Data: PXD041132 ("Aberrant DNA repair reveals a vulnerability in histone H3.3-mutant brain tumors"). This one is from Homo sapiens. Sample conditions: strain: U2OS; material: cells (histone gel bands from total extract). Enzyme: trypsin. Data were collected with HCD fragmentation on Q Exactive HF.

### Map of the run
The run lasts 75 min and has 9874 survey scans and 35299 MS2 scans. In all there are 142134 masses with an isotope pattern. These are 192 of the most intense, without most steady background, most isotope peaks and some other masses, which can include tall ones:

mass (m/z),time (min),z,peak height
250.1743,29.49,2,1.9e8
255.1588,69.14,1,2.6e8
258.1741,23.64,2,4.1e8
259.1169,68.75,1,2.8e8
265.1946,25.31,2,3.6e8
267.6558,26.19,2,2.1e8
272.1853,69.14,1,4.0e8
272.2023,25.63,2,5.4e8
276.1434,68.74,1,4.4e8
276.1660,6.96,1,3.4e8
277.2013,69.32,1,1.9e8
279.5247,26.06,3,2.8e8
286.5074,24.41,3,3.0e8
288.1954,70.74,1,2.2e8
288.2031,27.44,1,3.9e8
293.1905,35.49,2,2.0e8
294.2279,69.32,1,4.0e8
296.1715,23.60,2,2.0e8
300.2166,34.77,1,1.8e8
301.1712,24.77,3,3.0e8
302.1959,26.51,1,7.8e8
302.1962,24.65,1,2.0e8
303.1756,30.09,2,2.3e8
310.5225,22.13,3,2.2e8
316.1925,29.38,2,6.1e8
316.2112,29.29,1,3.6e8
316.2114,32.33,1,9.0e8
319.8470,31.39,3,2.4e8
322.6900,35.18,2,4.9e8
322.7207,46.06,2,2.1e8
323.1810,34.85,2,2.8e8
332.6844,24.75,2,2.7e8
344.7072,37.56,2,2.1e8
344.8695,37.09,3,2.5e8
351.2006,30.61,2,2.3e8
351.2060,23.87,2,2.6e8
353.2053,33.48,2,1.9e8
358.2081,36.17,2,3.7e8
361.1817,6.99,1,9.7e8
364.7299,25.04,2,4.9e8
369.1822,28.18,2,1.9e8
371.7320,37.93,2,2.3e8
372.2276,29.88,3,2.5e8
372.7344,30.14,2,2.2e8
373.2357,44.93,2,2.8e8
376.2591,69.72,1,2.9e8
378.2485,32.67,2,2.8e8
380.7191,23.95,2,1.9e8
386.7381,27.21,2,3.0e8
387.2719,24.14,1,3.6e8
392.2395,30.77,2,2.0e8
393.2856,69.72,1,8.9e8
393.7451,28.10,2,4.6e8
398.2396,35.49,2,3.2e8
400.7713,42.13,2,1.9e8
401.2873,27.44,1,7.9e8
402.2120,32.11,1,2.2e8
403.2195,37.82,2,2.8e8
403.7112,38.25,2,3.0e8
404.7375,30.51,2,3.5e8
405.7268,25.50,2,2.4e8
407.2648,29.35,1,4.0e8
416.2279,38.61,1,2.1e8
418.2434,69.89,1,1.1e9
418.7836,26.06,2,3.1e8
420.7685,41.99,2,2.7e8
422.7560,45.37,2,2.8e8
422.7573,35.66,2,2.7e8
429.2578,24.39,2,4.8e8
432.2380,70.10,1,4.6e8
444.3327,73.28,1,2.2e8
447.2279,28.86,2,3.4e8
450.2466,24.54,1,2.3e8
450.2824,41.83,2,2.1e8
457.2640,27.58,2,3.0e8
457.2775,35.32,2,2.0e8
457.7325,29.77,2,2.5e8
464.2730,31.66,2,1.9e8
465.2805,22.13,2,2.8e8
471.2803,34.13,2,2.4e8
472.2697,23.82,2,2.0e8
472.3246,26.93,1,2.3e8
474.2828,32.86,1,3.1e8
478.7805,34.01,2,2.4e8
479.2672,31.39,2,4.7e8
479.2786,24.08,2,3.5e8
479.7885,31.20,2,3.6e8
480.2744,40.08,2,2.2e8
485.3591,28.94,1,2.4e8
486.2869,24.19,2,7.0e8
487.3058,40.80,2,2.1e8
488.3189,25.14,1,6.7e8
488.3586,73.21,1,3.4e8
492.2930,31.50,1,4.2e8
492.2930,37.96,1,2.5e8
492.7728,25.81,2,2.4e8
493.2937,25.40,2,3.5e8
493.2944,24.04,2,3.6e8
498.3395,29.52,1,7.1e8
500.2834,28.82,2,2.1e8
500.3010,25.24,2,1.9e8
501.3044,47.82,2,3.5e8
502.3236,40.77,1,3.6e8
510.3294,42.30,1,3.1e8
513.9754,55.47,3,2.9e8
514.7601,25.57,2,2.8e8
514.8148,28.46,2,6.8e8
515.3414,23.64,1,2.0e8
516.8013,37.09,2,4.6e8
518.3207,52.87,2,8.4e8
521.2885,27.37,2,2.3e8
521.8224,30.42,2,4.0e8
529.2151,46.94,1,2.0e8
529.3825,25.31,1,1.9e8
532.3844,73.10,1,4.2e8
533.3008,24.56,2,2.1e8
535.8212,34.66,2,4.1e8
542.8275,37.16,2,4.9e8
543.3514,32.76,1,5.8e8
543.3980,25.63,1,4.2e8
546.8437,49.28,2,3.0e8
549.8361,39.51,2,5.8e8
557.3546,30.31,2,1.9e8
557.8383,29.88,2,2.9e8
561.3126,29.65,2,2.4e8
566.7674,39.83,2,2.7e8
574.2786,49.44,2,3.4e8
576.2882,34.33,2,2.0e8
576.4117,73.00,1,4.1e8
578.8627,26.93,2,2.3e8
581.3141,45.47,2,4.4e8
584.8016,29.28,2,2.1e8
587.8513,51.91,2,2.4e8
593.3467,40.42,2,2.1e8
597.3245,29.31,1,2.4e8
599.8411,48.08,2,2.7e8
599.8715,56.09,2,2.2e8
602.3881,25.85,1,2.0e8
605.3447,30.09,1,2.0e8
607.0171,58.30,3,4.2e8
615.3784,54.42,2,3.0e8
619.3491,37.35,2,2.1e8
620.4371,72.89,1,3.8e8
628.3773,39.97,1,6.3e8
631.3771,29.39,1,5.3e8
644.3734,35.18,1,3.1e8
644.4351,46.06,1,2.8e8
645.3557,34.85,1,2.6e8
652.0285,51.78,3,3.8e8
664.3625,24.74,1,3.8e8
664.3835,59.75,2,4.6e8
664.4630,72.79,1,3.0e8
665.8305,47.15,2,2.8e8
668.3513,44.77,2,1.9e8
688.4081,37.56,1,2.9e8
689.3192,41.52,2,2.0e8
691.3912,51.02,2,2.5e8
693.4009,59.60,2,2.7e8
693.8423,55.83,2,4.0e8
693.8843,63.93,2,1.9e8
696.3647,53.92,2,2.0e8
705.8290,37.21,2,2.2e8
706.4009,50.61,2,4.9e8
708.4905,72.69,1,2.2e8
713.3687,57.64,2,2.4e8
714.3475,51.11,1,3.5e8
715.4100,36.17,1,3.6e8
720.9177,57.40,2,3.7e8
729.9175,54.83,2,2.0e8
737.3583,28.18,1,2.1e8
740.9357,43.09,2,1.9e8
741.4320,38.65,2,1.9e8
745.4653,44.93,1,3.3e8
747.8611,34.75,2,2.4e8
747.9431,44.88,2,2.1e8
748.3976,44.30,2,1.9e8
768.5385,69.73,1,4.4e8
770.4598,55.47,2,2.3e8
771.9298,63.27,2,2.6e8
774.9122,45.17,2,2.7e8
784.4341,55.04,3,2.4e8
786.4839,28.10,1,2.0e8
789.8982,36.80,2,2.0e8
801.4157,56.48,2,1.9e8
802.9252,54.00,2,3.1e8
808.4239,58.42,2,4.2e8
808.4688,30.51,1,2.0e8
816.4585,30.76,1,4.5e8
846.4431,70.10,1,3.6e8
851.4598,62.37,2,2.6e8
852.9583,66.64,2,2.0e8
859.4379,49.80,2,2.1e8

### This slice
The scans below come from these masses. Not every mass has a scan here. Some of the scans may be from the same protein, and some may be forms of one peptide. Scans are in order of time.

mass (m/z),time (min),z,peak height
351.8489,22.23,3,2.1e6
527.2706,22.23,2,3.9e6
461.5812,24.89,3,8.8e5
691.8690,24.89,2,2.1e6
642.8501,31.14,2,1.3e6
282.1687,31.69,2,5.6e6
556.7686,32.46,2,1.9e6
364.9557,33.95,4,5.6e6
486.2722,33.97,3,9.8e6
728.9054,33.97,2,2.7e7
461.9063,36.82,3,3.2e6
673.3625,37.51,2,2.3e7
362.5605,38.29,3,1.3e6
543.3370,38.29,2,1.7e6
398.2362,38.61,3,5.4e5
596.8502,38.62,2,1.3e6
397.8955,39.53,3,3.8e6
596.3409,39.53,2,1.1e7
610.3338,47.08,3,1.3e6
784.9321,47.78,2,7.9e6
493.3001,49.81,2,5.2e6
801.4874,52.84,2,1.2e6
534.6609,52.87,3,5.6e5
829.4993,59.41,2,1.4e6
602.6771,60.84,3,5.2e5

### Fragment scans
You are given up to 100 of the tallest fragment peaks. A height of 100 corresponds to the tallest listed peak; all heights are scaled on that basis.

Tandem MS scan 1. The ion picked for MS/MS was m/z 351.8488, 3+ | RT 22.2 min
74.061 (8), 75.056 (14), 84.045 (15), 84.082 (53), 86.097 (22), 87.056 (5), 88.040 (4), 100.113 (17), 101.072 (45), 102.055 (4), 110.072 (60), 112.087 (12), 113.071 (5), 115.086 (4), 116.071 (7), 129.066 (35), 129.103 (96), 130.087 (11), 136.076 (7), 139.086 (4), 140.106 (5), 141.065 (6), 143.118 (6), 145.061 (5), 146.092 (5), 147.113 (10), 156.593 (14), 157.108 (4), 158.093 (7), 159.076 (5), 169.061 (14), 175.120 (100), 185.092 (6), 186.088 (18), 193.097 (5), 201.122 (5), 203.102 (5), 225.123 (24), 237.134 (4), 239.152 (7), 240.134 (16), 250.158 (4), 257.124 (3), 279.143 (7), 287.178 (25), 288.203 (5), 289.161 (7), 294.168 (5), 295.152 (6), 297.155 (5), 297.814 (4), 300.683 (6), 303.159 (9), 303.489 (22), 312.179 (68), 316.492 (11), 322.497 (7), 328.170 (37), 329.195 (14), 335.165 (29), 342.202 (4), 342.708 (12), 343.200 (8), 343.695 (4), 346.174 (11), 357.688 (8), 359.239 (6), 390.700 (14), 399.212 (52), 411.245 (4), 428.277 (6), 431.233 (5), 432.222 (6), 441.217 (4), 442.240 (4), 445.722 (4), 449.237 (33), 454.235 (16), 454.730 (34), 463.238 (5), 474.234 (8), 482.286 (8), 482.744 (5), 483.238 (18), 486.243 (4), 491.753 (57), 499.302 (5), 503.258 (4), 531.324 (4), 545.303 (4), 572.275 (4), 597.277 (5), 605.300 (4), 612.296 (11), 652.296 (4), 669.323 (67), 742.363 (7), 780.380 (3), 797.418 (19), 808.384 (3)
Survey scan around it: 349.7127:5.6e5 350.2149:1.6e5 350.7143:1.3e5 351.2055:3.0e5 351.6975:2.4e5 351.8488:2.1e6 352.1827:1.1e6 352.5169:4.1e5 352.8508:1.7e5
Annotation:
175.120 y1
312.179 y2
156.593 y2++
449.237 y3
225.123 y3++
612.296 y4
669.323 y5
335.165 y5++
797.418 y6
399.212 y6++
463.238 y7++
491.753 y8++
328.170 y8+++
129.066 b2
257.124 b3
442.240 b5
605.300 b6
303.159 b6++
742.363 b7
157.108 y1-H2O
158.093 y1-NH3
294.168 y2-H2O
295.152 y2-NH3
652.296 y5-NH3
780.380 y6-NH3
390.700 y6-NH3++
454.730 y7-NH3++
483.238 y8-NH3++
101.072 a2
346.174 precursor-NH3+++
186.088 internal GQ
486.243 internal KGYH
84.045 imm Q-NH3
84.082 imm K-NH3
110.072 imm H
112.087 imm R-NH3
136.076 imm Y
Top candidate: AGQKGYHHR
Certainty: 99%
Other candidates: none in contention
Protein: Large ribosomal subunit protein uL3 (RPL3, P39023) (or a close relative)

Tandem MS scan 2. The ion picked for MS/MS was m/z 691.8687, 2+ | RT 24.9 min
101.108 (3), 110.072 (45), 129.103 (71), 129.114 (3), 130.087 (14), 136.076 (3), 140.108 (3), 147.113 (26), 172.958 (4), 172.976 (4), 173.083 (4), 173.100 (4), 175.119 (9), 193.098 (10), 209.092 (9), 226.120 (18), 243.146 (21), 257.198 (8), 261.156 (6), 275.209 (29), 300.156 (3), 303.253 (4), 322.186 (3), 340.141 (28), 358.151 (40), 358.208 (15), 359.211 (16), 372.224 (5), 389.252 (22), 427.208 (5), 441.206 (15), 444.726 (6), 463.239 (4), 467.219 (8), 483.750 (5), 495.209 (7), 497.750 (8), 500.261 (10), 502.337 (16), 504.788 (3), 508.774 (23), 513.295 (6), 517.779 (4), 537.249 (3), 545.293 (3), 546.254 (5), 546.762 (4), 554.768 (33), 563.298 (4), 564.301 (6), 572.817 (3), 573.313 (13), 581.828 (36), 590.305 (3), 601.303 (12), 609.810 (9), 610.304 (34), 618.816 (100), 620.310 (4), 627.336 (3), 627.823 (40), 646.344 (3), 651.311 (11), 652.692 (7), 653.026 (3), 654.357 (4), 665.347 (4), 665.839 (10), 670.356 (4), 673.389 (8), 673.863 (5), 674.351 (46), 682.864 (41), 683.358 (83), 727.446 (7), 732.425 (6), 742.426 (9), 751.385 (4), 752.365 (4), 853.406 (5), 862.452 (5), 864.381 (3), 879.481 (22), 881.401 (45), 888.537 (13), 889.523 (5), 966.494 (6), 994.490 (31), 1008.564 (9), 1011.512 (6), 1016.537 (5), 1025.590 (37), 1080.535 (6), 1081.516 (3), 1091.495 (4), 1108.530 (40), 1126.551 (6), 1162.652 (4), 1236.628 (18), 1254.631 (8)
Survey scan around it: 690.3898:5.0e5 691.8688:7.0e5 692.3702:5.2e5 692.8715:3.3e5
Annotation:
147.113 y1
275.209 y2
389.252 y3
502.337 y4
732.425 y6
888.537 y7
1025.590 y8
513.295 y8++
1162.652 y9
581.828 y9++
358.151 b3
495.209 b4
651.311 b5
752.365 b6
881.401 b7
441.206 b7++
994.490 b8
497.750 b8++
1108.530 b9
554.768 b9++
1236.628 b10
618.816 b10++
129.103 y1-H2O
130.087 y1-NH3
257.198 y2-H2O
372.224 y3-NH3
358.208 y6-NH3++
1008.564 y8-NH3
504.788 y8-NH3++
572.817 y9-H2O++
573.313 y9-NH3++
654.357 y10-H2O++
340.141 b3-H2O
864.381 b7-NH3
1091.495 b9-NH3
546.254 b9-NH3++
609.810 b10-H2O++
610.304 b10-NH3++
193.098 a2
467.219 a4
853.406 a7
966.494 a8
1080.535 a9
682.864 precursor-H2O++
683.358 precursor-NH3++
243.146 internal NK
101.108 imm K
110.072 imm H
129.114 imm R
136.076 imm Y
Top candidate: GYHHRTEINKK
Certainty: 85%
Other candidates: GYHHRTELNKK (15%)
Protein: Large ribosomal subunit protein uL3 (RPL3, P39023) (or a close relative)

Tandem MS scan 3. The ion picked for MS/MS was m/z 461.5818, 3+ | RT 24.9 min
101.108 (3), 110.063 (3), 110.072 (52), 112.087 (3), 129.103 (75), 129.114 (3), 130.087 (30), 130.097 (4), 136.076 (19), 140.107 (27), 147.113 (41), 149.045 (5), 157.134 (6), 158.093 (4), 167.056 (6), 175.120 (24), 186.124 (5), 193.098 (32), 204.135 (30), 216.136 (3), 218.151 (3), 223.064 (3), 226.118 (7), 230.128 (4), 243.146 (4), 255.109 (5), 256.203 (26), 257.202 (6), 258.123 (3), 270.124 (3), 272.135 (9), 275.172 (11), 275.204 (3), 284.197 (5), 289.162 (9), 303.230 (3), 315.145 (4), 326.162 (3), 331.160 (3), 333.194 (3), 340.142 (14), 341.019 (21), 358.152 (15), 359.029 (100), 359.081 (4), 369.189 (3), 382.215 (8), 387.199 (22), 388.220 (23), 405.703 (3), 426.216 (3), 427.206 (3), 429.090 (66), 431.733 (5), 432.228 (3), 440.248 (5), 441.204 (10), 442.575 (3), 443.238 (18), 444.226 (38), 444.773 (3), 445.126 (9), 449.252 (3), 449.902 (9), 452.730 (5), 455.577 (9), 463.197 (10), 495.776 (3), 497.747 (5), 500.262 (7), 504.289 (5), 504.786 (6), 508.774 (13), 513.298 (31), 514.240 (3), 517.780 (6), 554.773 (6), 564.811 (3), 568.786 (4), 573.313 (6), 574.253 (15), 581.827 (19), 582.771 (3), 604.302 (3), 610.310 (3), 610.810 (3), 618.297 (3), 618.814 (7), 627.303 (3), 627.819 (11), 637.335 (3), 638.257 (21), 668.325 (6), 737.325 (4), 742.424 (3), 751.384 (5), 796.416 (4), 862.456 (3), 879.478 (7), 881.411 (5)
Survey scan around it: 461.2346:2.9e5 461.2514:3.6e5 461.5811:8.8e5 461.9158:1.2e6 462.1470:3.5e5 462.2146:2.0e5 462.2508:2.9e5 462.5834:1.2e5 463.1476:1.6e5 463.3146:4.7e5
The same neutral mass as scan 2, in a different charge state and at about the same time. Shared peaks include scan 2's b7++, b8++, b9++, b10++, y1, y2, y8++ and y9++.
Annotation:
147.113 y1
275.204 y2
444.773 y7++
513.298 y8++
581.827 y9++
388.220 y9+++
442.575 y10+++
358.152 b3
326.162 b5++
881.411 b7
441.204 b7++
497.747 b8++
554.773 b9++
618.814 b10++
129.103 y1-H2O
130.087 y1-NH3
504.289 y8-H2O++
504.786 y8-NH3++
573.313 y9-NH3++
340.142 b3-H2O
610.310 b10-NH3++
193.098 a2
455.577 precursor-H2O+++
369.189 internal RTE-H2O
387.199 internal RTE
101.108 imm K
110.072 imm H
112.087 imm R-NH3
129.114 imm R
136.076 imm Y
610.810 b10-NH3++ iso1
Top candidate: GYHHRTEINKK
Certainty: 85%
Other candidates: GYHHRTELNKK (15%)
Protein: Large ribosomal subunit protein uL3 (RPL3, P39023) (or a close relative)

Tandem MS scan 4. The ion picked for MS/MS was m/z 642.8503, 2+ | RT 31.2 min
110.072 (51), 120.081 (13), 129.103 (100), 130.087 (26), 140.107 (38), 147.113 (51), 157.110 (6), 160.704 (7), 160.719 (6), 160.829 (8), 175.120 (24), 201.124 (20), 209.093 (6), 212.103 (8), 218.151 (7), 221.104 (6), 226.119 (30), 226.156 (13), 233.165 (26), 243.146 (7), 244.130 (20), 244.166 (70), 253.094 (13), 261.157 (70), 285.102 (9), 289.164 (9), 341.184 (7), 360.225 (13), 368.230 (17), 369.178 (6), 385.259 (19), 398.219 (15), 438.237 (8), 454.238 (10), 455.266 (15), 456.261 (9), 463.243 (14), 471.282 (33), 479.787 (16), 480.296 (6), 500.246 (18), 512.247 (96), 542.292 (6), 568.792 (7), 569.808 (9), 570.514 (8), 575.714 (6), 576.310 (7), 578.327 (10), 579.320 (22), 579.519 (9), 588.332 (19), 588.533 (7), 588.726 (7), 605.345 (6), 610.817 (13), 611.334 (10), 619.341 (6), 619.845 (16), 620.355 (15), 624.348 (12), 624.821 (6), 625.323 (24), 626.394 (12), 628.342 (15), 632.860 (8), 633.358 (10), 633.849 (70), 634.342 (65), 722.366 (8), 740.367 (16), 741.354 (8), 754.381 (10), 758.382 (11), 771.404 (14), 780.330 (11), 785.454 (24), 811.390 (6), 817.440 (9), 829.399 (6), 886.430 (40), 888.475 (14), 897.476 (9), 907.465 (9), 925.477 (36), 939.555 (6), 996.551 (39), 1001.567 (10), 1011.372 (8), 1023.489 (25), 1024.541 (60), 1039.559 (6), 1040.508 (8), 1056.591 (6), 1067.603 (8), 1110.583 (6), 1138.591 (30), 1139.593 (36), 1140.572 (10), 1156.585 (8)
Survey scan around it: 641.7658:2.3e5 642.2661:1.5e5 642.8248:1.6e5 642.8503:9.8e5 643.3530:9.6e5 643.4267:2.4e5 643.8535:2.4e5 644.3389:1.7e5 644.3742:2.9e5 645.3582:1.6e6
Annotation:
147.113 y1
261.157 y2
360.225 y3
785.454 y7
471.282 y8++
1056.591 y9
578.327 y10++
500.246 b4
741.354 b7
925.477 b8
463.243 b8++
1024.541 b9
1138.591 b10
129.103 y1-H2O
130.087 y1-NH3
243.146 y2-H2O
244.130 y2-NH3
1039.559 y9-NH3
907.465 b8-H2O
454.238 b8-H2O++
201.124 a2
897.476 a8
996.551 a9
633.849 precursor-H2O++
634.342 precursor-NH3++
398.219 internal RPGS
1139.593 b10 iso1
Top candidate: EVDRPGSK[Propionyl]VNK
Certainty: 90%
Other candidates: none in contention
Protein: Large ribosomal subunit protein uL3 (RPL3, P39023)

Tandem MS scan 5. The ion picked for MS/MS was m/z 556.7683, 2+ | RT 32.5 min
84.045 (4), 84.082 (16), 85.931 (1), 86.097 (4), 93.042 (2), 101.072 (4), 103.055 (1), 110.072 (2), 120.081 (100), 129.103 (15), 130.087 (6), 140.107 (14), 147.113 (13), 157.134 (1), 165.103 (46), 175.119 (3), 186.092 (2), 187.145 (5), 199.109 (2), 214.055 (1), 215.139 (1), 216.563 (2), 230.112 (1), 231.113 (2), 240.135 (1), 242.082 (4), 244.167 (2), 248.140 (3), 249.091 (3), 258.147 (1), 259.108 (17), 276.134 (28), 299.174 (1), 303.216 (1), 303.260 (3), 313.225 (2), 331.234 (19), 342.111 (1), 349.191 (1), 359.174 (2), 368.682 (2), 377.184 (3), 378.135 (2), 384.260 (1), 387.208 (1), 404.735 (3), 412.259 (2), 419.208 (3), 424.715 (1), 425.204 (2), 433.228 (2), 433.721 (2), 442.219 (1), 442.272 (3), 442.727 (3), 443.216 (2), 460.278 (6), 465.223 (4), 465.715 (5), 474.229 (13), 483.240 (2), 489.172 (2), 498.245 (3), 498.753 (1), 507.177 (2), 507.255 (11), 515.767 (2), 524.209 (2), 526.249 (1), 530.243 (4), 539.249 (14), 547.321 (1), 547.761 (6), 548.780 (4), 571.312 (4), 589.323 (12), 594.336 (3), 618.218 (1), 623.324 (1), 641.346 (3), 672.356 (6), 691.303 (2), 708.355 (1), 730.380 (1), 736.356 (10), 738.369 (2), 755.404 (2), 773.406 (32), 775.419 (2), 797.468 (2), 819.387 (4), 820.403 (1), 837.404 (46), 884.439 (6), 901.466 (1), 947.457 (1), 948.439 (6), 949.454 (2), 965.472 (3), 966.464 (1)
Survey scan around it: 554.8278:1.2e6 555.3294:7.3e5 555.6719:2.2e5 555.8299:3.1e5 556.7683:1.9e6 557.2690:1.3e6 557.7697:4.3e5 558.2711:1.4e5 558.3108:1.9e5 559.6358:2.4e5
Annotation:
147.113 y1
331.234 y2
460.278 y3
589.323 y4
736.356 y5
368.682 y5++
837.404 y6
419.208 y6++
965.472 y7
483.240 y7++
276.134 b2
377.184 b3
129.103 y1-H2O
130.087 y1-NH3
313.225 y2-H2O
442.272 y3-H2O
571.312 y4-H2O
672.356 y5-CH4SO
773.406 y6-CH4SO
819.387 y6-H2O
387.208 y6-CH4SO++
901.466 y7-CH4SO
947.457 y7-H2O
948.439 y7-NH3
474.229 y7-H2O++
259.108 b2-NH3
359.174 b3-H2O
248.140 a2
349.191 a3
547.761 precursor-H2O++
249.091 internal TM[Oxidation]
378.135 internal TM[Oxidation]E
425.204 internal EEK[Propionyl]-H2O
443.216 internal EEK[Propionyl]
507.177 internal TM[Oxidation]EE
84.045 imm E-H2O
84.082 imm K-NH3
101.072 imm Q
120.081 imm F
Top candidate: FQTM[Oxidation]EEK[Propionyl]K
Certainty: 90%
Other candidates: none in contention
Protein: Large ribosomal subunit protein uL3 (RPL3, P39023)

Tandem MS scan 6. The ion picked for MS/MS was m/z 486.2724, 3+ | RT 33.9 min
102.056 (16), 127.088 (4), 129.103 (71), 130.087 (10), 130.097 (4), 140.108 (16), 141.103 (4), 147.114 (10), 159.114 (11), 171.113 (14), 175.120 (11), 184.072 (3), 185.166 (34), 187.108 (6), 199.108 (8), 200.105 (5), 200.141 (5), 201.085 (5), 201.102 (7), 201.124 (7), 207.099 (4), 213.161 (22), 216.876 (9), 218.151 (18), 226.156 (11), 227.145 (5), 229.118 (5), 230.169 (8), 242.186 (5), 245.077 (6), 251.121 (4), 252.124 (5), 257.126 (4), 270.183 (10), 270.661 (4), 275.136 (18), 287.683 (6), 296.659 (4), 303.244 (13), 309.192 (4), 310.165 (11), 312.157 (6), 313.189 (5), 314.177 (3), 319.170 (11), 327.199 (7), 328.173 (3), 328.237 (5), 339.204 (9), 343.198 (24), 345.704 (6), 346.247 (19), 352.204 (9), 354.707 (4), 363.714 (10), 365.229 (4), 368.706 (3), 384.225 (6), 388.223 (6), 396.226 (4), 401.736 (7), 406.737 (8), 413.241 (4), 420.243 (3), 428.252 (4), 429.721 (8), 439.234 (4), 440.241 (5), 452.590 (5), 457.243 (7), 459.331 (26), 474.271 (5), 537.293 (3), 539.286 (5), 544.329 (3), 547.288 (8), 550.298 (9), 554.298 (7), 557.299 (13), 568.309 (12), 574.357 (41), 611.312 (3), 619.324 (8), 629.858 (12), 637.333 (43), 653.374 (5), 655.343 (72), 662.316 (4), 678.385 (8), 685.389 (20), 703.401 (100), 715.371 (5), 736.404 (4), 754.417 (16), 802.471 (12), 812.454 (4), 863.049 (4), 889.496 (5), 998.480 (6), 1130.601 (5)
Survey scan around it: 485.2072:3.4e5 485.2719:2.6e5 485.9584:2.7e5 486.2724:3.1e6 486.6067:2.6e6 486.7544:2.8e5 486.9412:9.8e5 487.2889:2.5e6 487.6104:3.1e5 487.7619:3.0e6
Annotation:
147.114 y1
218.151 y2
346.247 y3
459.331 y4
230.169 y4++
574.357 y5
287.683 y5++
703.401 y6
352.204 y6++
802.471 y7
401.736 y7++
889.496 y8
537.293 y10++
1130.601 y11
629.858 y12++
678.385 y13++
452.590 y13+++
199.108 b2
327.199 b3
384.225 b4
568.309 b6
655.343 b7
328.173 b7++
754.417 b8
998.480 b10
129.103 y1-H2O
130.087 y1-NH3
200.141 y2-H2O
201.124 y2-NH3
328.237 y3-H2O
685.389 y6-H2O
343.198 y6-H2O++
557.299 y11-NH3++
309.192 b3-H2O
550.298 b6-H2O
637.333 b7-H2O
319.170 b7-H2O++
736.404 b8-H2O
368.706 b8-H2O++
547.288 b11-H2O++
171.113 a2
159.114 internal SV-CO
187.108 internal SV
226.156 internal PK
229.118 internal VE
242.186 internal IK
245.077 internal ED
428.252 internal DIKA
554.298 internal PKGPSS
102.056 imm E
Top candidate: TPKGPSSVEDIKAK
Certainty: 99%
Other candidates: none in contention
Protein: Nucleophosmin (NPM1, P06748)

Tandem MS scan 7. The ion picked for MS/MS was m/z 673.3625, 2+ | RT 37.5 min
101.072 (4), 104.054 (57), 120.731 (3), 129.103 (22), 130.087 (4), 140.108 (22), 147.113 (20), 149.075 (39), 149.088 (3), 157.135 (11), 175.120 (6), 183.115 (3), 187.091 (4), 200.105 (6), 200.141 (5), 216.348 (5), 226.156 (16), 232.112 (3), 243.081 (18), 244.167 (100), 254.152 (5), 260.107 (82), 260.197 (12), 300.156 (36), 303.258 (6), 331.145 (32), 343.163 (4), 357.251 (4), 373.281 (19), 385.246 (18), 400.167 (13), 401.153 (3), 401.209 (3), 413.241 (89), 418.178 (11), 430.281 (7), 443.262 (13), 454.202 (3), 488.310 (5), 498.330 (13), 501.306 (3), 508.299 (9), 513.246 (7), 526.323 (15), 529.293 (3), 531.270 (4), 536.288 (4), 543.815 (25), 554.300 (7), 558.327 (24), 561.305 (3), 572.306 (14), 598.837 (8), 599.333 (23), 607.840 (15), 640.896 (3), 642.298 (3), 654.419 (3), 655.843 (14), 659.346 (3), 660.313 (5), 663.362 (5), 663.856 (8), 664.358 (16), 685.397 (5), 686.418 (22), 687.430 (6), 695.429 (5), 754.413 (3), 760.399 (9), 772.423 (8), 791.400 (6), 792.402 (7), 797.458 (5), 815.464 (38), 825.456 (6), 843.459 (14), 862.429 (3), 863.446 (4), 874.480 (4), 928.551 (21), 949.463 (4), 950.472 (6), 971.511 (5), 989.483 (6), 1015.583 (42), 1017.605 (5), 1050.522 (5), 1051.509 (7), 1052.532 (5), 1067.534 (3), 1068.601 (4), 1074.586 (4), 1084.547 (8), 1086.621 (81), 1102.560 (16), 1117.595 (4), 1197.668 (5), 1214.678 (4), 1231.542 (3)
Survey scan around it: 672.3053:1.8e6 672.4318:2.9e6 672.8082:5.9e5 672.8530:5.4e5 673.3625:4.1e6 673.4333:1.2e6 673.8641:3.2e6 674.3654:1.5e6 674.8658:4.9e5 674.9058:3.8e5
Annotation:
147.113 y1
244.167 y2
357.251 y3
501.306 y5
558.327 y6
686.418 y7
815.464 y8
928.551 y9
1015.583 y10
508.299 y10++
1086.621 y11
543.815 y11++
1214.678 y12
607.840 y12++
260.107 b2
331.145 b3
418.178 b4
989.483 b10
1102.560 b11
129.103 y1-H2O
130.087 y1-NH3
226.156 y2-H2O
797.458 y8-H2O
1068.601 y11-H2O
598.837 y12-H2O++
599.333 y12-NH3++
243.081 b2-NH3
400.167 b4-H2O
401.153 b4-NH3
513.246 b5-H2O
642.298 b6-H2O
1084.547 b11-H2O
232.112 a2
664.358 precursor-H2O++
200.105 internal QA
101.072 imm Q
104.054 imm M
Top candidate: MQASIEKGGSLPK
Certainty: 99%
Other candidates: none in contention
Protein: Nucleophosmin (NPM1, P06748)

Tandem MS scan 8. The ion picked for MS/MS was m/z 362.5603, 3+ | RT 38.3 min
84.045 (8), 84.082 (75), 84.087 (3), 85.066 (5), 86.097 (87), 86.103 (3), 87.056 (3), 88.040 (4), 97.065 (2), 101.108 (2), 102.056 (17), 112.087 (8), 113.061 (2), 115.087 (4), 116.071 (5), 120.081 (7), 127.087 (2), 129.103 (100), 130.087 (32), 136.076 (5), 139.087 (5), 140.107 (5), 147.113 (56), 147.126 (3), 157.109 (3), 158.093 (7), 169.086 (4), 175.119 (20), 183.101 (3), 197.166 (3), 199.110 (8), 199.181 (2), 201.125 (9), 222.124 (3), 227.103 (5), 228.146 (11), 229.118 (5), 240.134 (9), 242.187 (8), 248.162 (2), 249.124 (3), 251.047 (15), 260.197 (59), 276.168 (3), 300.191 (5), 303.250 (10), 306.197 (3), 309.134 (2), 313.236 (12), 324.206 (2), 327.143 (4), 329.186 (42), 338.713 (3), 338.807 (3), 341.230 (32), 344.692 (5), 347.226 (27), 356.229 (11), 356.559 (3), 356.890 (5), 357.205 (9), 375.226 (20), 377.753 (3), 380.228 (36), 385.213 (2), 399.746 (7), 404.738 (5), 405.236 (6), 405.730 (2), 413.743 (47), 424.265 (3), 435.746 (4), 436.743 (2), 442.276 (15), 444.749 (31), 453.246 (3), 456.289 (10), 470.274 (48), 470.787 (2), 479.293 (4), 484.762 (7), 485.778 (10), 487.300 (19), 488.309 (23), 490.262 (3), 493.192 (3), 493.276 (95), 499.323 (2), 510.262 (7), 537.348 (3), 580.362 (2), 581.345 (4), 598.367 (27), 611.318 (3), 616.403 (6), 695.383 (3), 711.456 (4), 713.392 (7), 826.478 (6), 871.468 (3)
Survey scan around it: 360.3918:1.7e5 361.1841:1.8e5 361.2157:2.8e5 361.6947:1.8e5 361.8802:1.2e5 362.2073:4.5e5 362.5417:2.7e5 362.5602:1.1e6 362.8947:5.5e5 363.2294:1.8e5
Annotation:
147.113 y1
260.197 y2
375.226 y3
488.309 y4
616.403 y5
228.146 b2
341.230 b3
470.274 b4
598.367 b5
711.456 b6
356.229 b6++
826.478 b7
413.743 b7++
129.103 y1-H2O
130.087 y1-NH3
242.187 y2-H2O
300.191 y5-NH3++
324.206 b3-NH3
453.246 b4-NH3
580.362 b5-H2O
581.345 b5-NH3
347.226 b6-H2O++
404.738 b7-H2O++
313.236 a3
442.276 a4
356.559 precursor-H2O+++
201.125 internal ID-CO
229.118 internal ID
84.045 imm E-H2O
84.082 imm K-NH3
86.097 imm L/I
88.040 imm D
101.108 imm K
102.056 imm E
112.087 imm R-NH3
Top candidate: RALEKIDLK
Certainty: 99%
Other candidates: none in contention
Protein: Large ribosomal subunit protein uL3 (RPL3, P39023)

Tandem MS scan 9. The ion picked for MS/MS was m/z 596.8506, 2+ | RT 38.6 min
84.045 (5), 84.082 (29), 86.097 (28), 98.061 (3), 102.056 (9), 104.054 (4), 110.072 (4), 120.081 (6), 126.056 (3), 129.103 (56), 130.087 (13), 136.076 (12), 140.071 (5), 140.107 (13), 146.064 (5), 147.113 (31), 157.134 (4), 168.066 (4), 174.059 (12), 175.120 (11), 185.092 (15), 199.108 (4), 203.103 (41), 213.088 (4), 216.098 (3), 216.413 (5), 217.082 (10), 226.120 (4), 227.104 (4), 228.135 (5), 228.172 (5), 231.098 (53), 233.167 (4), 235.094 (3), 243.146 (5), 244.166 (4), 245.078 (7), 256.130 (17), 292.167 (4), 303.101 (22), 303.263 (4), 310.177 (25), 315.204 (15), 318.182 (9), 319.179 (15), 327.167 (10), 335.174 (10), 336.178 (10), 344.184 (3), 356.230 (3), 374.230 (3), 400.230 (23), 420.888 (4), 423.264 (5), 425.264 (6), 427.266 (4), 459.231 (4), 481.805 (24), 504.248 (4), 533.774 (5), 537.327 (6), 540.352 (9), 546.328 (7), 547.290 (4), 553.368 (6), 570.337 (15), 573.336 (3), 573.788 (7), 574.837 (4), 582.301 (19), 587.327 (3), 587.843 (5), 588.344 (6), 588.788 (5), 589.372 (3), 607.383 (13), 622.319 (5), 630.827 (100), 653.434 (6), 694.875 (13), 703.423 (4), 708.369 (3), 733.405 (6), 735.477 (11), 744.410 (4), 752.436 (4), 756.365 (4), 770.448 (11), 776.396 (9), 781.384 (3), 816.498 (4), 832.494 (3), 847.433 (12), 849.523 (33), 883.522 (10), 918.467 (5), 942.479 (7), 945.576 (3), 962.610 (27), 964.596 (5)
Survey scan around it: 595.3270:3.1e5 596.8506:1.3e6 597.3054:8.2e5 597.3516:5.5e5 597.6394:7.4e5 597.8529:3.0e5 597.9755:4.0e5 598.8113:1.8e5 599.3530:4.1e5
Annotation:
147.113 y1
310.177 y2
423.264 y3
607.383 y4
735.477 y5
849.523 y6
425.264 y6++
962.610 y7
481.805 y7++
546.328 y8++
231.098 b2
344.184 b3
770.448 b6
883.522 b7
129.103 y1-H2O
130.087 y1-NH3
292.167 y2-H2O
589.372 y4-H2O
832.494 y6-NH3
945.576 y7-NH3
537.327 y8-H2O++
213.088 b2-H2O
752.436 b6-H2O
203.103 a2
587.843 precursor-H2O++
588.344 precursor-NH3++
356.230 internal INK
427.266 internal NKK[Propionyl]
540.352 internal INKK[Propionyl]
84.045 imm E-H2O
84.082 imm K-NH3
86.097 imm L/I
102.056 imm E
136.076 imm Y
Top candidate: TEINKK[Propionyl]IYK
Certainty: 90%
Other candidates: none in contention
Protein: Large ribosomal subunit protein uL3 (RPL3, P39023)

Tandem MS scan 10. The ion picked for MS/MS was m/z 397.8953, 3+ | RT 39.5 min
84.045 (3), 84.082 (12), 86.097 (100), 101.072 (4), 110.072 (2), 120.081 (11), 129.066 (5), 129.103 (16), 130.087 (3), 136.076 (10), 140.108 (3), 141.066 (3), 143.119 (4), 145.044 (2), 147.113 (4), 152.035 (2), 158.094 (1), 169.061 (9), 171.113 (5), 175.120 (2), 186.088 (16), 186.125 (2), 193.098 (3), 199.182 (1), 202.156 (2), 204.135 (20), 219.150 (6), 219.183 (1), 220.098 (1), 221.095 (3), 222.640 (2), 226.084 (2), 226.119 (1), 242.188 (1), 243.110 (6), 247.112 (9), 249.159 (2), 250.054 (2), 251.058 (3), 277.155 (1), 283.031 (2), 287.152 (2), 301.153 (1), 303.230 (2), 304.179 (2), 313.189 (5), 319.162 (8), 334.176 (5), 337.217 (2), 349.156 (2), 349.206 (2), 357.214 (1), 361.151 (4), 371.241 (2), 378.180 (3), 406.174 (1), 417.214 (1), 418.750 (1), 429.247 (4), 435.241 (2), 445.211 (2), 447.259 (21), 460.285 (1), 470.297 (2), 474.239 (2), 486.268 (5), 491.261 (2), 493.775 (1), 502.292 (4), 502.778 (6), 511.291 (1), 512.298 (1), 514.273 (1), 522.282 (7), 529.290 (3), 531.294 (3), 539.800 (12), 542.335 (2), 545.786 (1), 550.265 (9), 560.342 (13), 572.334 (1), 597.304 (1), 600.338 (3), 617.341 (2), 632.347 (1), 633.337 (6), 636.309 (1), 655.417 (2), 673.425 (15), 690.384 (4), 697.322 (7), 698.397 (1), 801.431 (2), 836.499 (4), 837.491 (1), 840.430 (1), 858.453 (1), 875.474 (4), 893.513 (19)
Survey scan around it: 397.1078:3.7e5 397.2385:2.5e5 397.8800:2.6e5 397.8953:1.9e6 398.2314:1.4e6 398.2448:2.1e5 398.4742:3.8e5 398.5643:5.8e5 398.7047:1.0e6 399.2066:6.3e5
Annotation:
147.113 y1
204.135 y2
319.162 y3
447.259 y4
560.342 y5
673.425 y6
337.217 y6++
836.499 y7
418.750 y7++
893.513 y8
511.291 y9++
539.800 y10++
171.113 b2
632.347 b6
129.103 y1-H2O
130.087 y1-NH3
186.125 y2-H2O
301.153 y3-H2O
429.247 y4-H2O
542.335 y5-H2O
655.417 y6-H2O
502.292 y9-H2O++
502.778 y9-NH3++
531.294 y10-NH3++
486.268 b9-NH3++
143.119 a2
158.094 internal GQ-CO
186.088 internal GQ
193.098 internal GY-CO
221.095 internal GY
242.188 internal IK
243.110 internal GQG
249.159 internal YL-CO
277.155 internal YL
334.176 internal GYL
357.214 internal IKD
406.174 internal GQGY
470.297 internal LIKD
84.045 imm Q-NH3
84.082 imm K-NH3
86.097 imm L/I
101.072 imm Q
136.076 imm Y
Top candidate: IGQGYLIKDGK
Certainty: 99%
Other candidates: none in contention
Protein: Large ribosomal subunit protein uL3 (RPL3, P39023)

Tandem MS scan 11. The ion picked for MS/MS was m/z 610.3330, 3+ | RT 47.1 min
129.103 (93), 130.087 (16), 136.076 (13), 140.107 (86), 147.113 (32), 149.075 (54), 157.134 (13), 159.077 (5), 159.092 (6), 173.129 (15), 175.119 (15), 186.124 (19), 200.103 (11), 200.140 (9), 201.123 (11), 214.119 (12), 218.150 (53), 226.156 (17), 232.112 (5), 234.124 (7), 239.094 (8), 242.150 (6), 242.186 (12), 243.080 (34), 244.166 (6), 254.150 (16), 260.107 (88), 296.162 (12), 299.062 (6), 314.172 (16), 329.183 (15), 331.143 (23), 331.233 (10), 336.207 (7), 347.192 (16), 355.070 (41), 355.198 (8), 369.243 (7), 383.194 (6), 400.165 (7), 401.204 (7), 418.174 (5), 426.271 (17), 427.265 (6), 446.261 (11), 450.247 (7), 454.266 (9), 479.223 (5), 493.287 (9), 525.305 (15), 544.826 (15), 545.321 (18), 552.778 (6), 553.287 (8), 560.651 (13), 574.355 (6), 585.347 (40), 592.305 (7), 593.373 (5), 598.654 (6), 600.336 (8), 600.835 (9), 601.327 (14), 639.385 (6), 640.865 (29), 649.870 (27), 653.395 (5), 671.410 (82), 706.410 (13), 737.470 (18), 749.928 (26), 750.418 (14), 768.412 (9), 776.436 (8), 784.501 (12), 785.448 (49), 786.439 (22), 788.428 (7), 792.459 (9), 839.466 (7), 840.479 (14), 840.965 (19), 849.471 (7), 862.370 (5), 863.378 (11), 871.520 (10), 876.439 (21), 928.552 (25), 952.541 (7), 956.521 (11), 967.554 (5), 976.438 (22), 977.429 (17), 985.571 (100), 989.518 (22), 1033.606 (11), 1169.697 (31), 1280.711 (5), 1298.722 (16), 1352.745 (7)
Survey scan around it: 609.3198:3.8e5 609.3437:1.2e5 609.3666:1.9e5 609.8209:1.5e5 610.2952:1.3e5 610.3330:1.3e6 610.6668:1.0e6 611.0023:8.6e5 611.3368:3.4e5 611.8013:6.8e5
Relative to scan 7, this peptide measures about 483.27 Da heavier. Recurring here: that scan's b2, b3, b4 and y1. Shifted by that mass, divided by the ion's charge: scan 7's y7 to 1169.697 (y11 here), y8 to 1298.722 (y12 here), y10++ to 749.928 (y14++ here), y11++ to 785.448 (y15++ here), y12++ to 849.471 (y16++ here).
Annotation:
147.113 y1
218.150 y2
347.192 y3
446.261 y4
574.355 y5
671.410 y6
336.207 y6++
784.501 y7
871.520 y8
928.552 y9
985.571 y10
493.287 y10++
1169.697 y11
585.347 y11++
1298.722 y12
649.870 y12++
706.410 y13++
749.928 y14++
785.448 y15++
849.471 y16++
260.107 b2
331.143 b3
418.174 b4
129.103 y1-H2O
130.087 y1-NH3
200.140 y2-H2O
201.123 y2-NH3
329.183 y3-H2O
653.395 y6-H2O
427.265 y8-H2O++
967.554 y10-H2O
1280.711 y12-H2O
640.865 y12-H2O++
776.436 y15-H2O++
840.479 y16-H2O++
840.965 y16-NH3++
243.080 b2-NH3
400.165 b4-H2O
232.112 a2
159.077 internal AS
200.103 internal QA
226.156 internal PK
242.150 internal K[Propionyl]G
296.162 internal EK[Propionyl]-H2O
314.172 internal EK[Propionyl]
355.198 internal GSLP
401.204 internal ASIE
426.271 internal SLPK
454.266 internal PKVE
525.305 internal PKVEA
Top candidate: MQASIEK[Propionyl]GGSLPKVEAK
Certainty: 90%
Other candidates: none in contention
Protein: Nucleophosmin (NPM1, P06748)

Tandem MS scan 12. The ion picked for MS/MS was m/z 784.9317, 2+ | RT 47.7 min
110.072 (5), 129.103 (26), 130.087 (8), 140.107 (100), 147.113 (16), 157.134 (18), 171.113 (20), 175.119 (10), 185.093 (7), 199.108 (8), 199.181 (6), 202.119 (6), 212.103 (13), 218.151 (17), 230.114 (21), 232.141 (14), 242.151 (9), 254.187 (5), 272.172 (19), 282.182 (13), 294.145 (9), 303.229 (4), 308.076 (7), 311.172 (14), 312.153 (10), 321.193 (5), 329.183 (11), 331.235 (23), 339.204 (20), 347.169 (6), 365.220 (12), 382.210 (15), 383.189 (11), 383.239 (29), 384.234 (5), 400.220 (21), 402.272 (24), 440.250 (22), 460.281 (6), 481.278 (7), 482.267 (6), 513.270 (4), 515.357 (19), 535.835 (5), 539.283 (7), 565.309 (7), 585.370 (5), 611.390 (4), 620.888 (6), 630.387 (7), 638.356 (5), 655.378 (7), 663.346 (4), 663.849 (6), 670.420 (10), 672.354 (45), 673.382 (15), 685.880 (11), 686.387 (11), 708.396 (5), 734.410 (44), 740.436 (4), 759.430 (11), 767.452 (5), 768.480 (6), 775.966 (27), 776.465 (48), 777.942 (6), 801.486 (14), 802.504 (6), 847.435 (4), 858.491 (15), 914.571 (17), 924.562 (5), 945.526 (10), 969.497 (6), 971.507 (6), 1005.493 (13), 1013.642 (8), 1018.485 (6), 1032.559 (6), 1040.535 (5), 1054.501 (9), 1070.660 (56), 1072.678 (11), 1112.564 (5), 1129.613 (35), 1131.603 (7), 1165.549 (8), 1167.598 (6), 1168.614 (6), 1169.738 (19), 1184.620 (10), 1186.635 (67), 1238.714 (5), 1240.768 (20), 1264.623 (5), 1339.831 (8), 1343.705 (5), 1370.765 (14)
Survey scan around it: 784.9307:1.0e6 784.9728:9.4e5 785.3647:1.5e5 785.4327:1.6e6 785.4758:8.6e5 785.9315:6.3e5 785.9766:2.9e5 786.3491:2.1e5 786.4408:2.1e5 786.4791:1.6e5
Against scan 6, the neutral mass is about 112.05 Da heavier. Recurring here: scan 6's b2, y1 and y2. Moved by the same mass, divided by the ion's charge: that scan's y12++ to 685.880, y13++ to 734.410.
Annotation:
147.113 y1
218.151 y2
402.272 y3
515.357 y4
630.387 y5
759.430 y6
858.491 y7
945.526 y8
1032.559 y9
1129.613 y10
565.309 y10++
1186.635 y11
1370.765 y12
685.880 y12++
734.410 y13++
199.108 b2
440.250 b4
1054.501 b10
1167.598 b11
129.103 y1-H2O
130.087 y1-NH3
1168.614 y11-H2O
365.220 b3-H2O
171.113 a2
339.204 internal PK[Propionyl]G
686.387 y12++ iso1
Top candidate: TPK[Propionyl]GPSSVEDIK[Propionyl]AK
Certainty: 90%
Other candidates: none in contention
Protein: Nucleophosmin (NPM1, P06748)

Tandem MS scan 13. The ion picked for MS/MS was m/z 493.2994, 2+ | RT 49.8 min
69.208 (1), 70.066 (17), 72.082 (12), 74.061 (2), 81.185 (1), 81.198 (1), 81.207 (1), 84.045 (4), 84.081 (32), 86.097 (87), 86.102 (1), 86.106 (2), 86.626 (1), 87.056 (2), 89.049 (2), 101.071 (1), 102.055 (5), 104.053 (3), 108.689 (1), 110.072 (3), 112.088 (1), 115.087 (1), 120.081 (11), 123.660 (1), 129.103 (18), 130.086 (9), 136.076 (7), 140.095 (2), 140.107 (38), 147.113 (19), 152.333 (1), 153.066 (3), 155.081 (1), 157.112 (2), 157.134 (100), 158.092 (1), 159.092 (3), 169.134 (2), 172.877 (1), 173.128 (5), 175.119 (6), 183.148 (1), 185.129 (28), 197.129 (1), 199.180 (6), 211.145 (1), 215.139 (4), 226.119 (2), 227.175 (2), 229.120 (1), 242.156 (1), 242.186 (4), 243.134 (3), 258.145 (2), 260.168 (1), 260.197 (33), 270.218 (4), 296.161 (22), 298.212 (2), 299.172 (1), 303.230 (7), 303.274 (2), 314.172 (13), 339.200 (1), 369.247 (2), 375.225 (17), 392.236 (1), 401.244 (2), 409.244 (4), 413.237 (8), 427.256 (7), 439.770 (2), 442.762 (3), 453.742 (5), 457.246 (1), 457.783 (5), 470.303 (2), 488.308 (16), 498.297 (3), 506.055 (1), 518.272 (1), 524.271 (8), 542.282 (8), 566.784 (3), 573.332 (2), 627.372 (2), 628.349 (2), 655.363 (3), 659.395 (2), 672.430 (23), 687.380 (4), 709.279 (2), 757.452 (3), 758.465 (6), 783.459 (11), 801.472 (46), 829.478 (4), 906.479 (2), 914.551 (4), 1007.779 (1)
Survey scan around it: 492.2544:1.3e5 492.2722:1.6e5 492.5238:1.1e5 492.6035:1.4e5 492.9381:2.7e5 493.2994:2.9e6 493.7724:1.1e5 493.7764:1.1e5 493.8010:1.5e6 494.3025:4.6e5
Compared with scan 8, the neutral mass is about 100.07 Da lighter. The peaks in common include that scan's y1, y2, y3 and y4. Shifted by that mass: that scan's b5 to 498.297 (b4 here).
Annotation:
147.113 y1
260.197 y2
375.225 y3
488.308 y4
672.430 y5
801.472 y6
401.244 y6++
914.551 y7
457.783 y7++
185.129 b2
314.172 b3
498.297 b4
129.103 y1-H2O
130.086 y1-NH3
242.186 y2-H2O
470.303 y4-H2O
783.459 y6-H2O
392.236 y6-H2O++
296.161 b3-H2O
157.134 a2
215.139 internal LE-CO
229.120 internal ID
243.134 internal LE
270.218 internal K[Propionyl]I-CO
298.212 internal K[Propionyl]I
409.244 internal LEK[Propionyl]-H2O
413.237 internal K[Propionyl]ID
427.256 internal LEK[Propionyl]
542.282 internal EK[Propionyl]ID
84.045 imm E-H2O
84.081 imm K-NH3
86.097 imm L/I
102.055 imm E
Top candidate: ALEK[Propionyl]IDLK
Certainty: 90%
Other candidates: none in contention
Protein: Large ribosomal subunit protein uL3 (RPL3, P39023)

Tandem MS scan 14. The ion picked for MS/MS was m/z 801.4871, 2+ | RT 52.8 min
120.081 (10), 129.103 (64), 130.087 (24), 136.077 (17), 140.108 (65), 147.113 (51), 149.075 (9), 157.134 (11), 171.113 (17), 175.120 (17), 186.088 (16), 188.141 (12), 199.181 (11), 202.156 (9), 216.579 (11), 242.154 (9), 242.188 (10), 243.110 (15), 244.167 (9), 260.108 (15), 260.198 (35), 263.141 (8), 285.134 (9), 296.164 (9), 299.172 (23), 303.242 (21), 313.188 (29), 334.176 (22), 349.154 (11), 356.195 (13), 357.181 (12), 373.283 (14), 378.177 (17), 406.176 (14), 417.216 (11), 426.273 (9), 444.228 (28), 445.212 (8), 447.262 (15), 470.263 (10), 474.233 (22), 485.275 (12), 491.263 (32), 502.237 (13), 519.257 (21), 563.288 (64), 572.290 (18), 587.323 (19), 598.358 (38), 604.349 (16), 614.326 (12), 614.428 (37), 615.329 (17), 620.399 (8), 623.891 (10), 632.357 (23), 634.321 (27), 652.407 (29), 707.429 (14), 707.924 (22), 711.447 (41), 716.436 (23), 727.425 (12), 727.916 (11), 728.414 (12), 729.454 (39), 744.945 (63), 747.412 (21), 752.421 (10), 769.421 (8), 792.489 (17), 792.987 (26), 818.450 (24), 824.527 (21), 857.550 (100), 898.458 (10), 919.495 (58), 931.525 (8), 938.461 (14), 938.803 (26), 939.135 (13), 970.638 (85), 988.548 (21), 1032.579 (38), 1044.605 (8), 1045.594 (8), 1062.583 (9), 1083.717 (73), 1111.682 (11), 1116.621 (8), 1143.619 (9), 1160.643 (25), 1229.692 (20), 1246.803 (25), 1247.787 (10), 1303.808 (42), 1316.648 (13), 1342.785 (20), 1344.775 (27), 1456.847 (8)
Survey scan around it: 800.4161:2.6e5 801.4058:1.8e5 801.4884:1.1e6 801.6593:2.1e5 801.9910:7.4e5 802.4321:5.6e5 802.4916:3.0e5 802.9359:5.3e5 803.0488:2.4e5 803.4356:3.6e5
Against scan 10, the neutral mass is about 410.30 Da heavier. The peaks in common include that scan's b2 and y1. Moved by the same mass: that scan's y2 to 614.428 (y5 here), y3 to 729.454 (y6 here), y4 to 857.550 (y7 here), y5 to 970.638 (y8 here), y6 to 1083.717 (y9 here).
Annotation:
147.113 y1
260.198 y2
373.283 y3
614.428 y5
729.454 y6
857.550 y7
970.638 y8
1083.717 y9
623.891 y10++
1303.808 y11
652.407 y11++
716.436 y12++
744.945 y13++
171.113 b2
299.172 b3
356.195 b4
519.257 b5
988.548 b9
1229.692 b11
1342.785 b12
129.103 y1-H2O
130.087 y1-NH3
242.188 y2-H2O
711.447 y6-H2O
707.429 y12-H2O++
707.924 y12-NH3++
502.237 b5-NH3
614.326 b6-H2O
727.425 b7-H2O
491.263 a5
792.489 precursor-H2O++
186.088 internal GQ
243.110 internal GQG
334.176 internal GYL
349.154 internal QGY
357.181 internal DGK[Propionyl]
406.176 internal GQGY
447.262 internal GYLI
470.263 internal DGK[Propionyl]L
485.275 internal KDGK[Propionyl]
136.077 imm Y
792.987 precursor-H2O++ iso1
Top candidate: IGQGYLIKDGK[Propionyl]LIK
Certainty: 90%
Other candidates: none in contention
Protein: Large ribosomal subunit protein uL3 (RPL3, P39023)

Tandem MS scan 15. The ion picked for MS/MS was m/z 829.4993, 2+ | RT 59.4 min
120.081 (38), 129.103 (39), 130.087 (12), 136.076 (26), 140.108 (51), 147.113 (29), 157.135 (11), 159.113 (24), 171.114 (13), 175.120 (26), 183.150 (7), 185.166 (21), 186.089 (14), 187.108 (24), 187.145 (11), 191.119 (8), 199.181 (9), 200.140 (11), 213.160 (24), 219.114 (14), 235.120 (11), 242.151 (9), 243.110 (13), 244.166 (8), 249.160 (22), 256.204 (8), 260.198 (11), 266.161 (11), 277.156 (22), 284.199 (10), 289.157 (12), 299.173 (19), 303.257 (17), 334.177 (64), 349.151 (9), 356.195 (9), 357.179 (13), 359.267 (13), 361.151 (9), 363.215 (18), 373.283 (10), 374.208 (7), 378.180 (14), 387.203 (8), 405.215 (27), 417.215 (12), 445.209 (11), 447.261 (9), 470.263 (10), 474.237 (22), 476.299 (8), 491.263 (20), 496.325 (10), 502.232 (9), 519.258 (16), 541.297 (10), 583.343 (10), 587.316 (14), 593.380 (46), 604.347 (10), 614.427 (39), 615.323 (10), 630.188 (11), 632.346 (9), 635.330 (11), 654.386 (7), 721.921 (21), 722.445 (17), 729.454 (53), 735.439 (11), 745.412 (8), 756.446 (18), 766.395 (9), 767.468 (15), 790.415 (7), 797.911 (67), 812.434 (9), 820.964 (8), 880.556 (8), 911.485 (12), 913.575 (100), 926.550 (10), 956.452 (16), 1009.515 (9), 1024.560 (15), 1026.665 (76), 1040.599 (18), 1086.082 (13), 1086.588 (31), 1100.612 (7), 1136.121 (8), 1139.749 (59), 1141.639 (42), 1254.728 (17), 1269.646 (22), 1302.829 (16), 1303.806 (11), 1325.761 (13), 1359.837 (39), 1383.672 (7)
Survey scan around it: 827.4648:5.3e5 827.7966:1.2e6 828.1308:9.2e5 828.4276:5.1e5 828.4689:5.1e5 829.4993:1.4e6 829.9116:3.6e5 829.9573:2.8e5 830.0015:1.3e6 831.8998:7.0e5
Relative to scan 14, this peptide measures about 56.02 Da heavier. Recurring here: scan 14's b3, b4, b5, y1, y2, y3, y5 and y6. Shifted by that mass: that scan's y7 to 913.575, y8 to 1026.665, y9 to 1139.749, y11 to 1359.837.
Annotation:
147.113 y1
260.198 y2
373.283 y3
614.427 y5
729.454 y6
913.575 y7
1026.665 y8
1139.749 y9
1302.829 y10
1359.837 y11
171.114 b2
299.173 b3
356.195 b4
519.258 b5
632.346 b6
756.446 b13++
129.103 y1-H2O
130.087 y1-NH3
735.439 y12-H2O++
502.232 b5-NH3
615.323 b6-NH3
491.263 a5
604.347 a6
243.110 internal GQG
334.177 internal GYL
349.151 internal QGY
357.179 internal K[Propionyl]DG
447.261 internal GYLI
470.263 internal IK[Propionyl]DG
541.297 internal K[Propionyl]DGK[Propionyl]
136.076 imm Y
Top candidate: IGQGYLIK[Propionyl]DGK[Propionyl]LIK
Certainty: 90%
Other candidates: none in contention
Protein: Large ribosomal subunit protein uL3 (RPL3, P39023)

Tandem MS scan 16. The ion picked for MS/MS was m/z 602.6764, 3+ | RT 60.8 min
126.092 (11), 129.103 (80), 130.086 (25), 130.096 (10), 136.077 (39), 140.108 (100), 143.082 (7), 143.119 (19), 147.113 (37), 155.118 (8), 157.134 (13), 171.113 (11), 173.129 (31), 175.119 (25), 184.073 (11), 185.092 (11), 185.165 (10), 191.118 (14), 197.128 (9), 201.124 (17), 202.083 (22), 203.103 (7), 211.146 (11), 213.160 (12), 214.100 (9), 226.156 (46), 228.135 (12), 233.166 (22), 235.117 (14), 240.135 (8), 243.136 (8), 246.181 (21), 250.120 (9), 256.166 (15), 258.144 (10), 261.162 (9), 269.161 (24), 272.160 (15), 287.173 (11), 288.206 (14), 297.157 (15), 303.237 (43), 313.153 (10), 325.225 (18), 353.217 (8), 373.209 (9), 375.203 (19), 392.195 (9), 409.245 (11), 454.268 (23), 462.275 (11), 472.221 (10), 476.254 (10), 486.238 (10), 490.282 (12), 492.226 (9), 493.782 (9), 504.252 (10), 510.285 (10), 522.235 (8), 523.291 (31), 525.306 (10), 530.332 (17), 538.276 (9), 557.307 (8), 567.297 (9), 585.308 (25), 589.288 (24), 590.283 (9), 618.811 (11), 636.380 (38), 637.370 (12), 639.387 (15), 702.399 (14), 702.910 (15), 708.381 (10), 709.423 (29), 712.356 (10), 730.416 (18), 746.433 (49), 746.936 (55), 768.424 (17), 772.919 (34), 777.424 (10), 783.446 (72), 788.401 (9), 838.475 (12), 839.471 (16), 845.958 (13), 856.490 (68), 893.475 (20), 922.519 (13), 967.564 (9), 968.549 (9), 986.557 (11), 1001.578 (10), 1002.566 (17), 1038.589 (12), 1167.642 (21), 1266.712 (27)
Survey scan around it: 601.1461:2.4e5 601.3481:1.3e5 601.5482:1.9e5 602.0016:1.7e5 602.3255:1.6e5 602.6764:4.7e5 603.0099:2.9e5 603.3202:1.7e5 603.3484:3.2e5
Annotation:
147.113 y1
246.181 y2
409.245 y3
523.291 y4
636.380 y5
783.446 y6
967.564 y7
1038.589 y8
1167.642 y9
1266.712 y10
746.433 y12++
202.083 b3
639.387 b7
768.424 b8
839.471 b9
129.103 y1-H2O
130.086 y1-NH3
184.073 b3-H2O
297.157 b4-H2O
240.135 internal GSL-H2O
258.144 internal GSL
325.225 internal PKV
375.203 internal FIN
454.268 internal PKVE
525.306 internal PKVEA
709.423 internal PKVEAK[Propionyl]
136.077 imm Y
746.936 y12++ iso1
Top candidate: GGSLPKVEAK[Propionyl]FINYVK
Certainty: 90%
Other candidates: none in contention
Protein: Nucleophosmin (NPM1, P06748)

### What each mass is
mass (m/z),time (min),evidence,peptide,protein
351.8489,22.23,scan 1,AGQKGYHHR,RPL3 (or a close relative)
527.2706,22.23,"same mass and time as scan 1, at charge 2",AGQKGYHHR,RPL3 (or a close relative)
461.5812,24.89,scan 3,GYHHRTEINKK,RPL3 (or a close relative)
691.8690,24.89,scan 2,GYHHRTEINKK,RPL3 (or a close relative)
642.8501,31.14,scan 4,EVDRPGSK[Propionyl]VNK,RPL3
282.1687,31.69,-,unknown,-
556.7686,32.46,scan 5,FQTM[Oxidation]EEK[Propionyl]K,RPL3
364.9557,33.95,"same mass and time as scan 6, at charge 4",TPKGPSSVEDIKAK,NPM1
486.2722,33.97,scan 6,TPKGPSSVEDIKAK,NPM1
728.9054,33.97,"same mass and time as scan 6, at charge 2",TPKGPSSVEDIKAK,NPM1
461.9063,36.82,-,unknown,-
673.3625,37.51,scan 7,MQASIEKGGSLPK,NPM1
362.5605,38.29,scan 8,RALEKIDLK,RPL3
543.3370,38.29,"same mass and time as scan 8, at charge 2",RALEKIDLK,RPL3
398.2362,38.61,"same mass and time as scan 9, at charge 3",TEINKK[Propionyl]IYK,RPL3
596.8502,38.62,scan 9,TEINKK[Propionyl]IYK,RPL3
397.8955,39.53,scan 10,IGQGYLIKDGK,RPL3
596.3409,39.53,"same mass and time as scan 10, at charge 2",IGQGYLIKDGK,RPL3
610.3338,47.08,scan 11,MQASIEK[Propionyl]GGSLPKVEAK,NPM1
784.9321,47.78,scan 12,TPK[Propionyl]GPSSVEDIK[Propionyl]AK,NPM1
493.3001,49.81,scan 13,ALEK[Propionyl]IDLK,RPL3
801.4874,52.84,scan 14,IGQGYLIKDGK[Propionyl]LIK,RPL3
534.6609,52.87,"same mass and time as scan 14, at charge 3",IGQGYLIKDGK[Propionyl]LIK,RPL3
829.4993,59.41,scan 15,IGQGYLIK[Propionyl]DGK[Propionyl]LIK,RPL3
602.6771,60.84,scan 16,GGSLPKVEAK[Propionyl]FINYVK,NPM1

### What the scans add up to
- Scans 1, 2, 3, 4, 5, 8, 9, 10, 13, 14 and 15: 9 peptides of Large ribosomal subunit protein uL3 (RPL3, P39023). These scans cover residues 59-69, 269-300, 358-366 and 379-386 of its 403 residues. 2 of the peptides could also come from a close relative.
- Scans 6, 7, 11, 12 and 16: 4 peptides of Nucleophosmin (NPM1, P06748). These scans cover residues 237-273 of its 294 residues.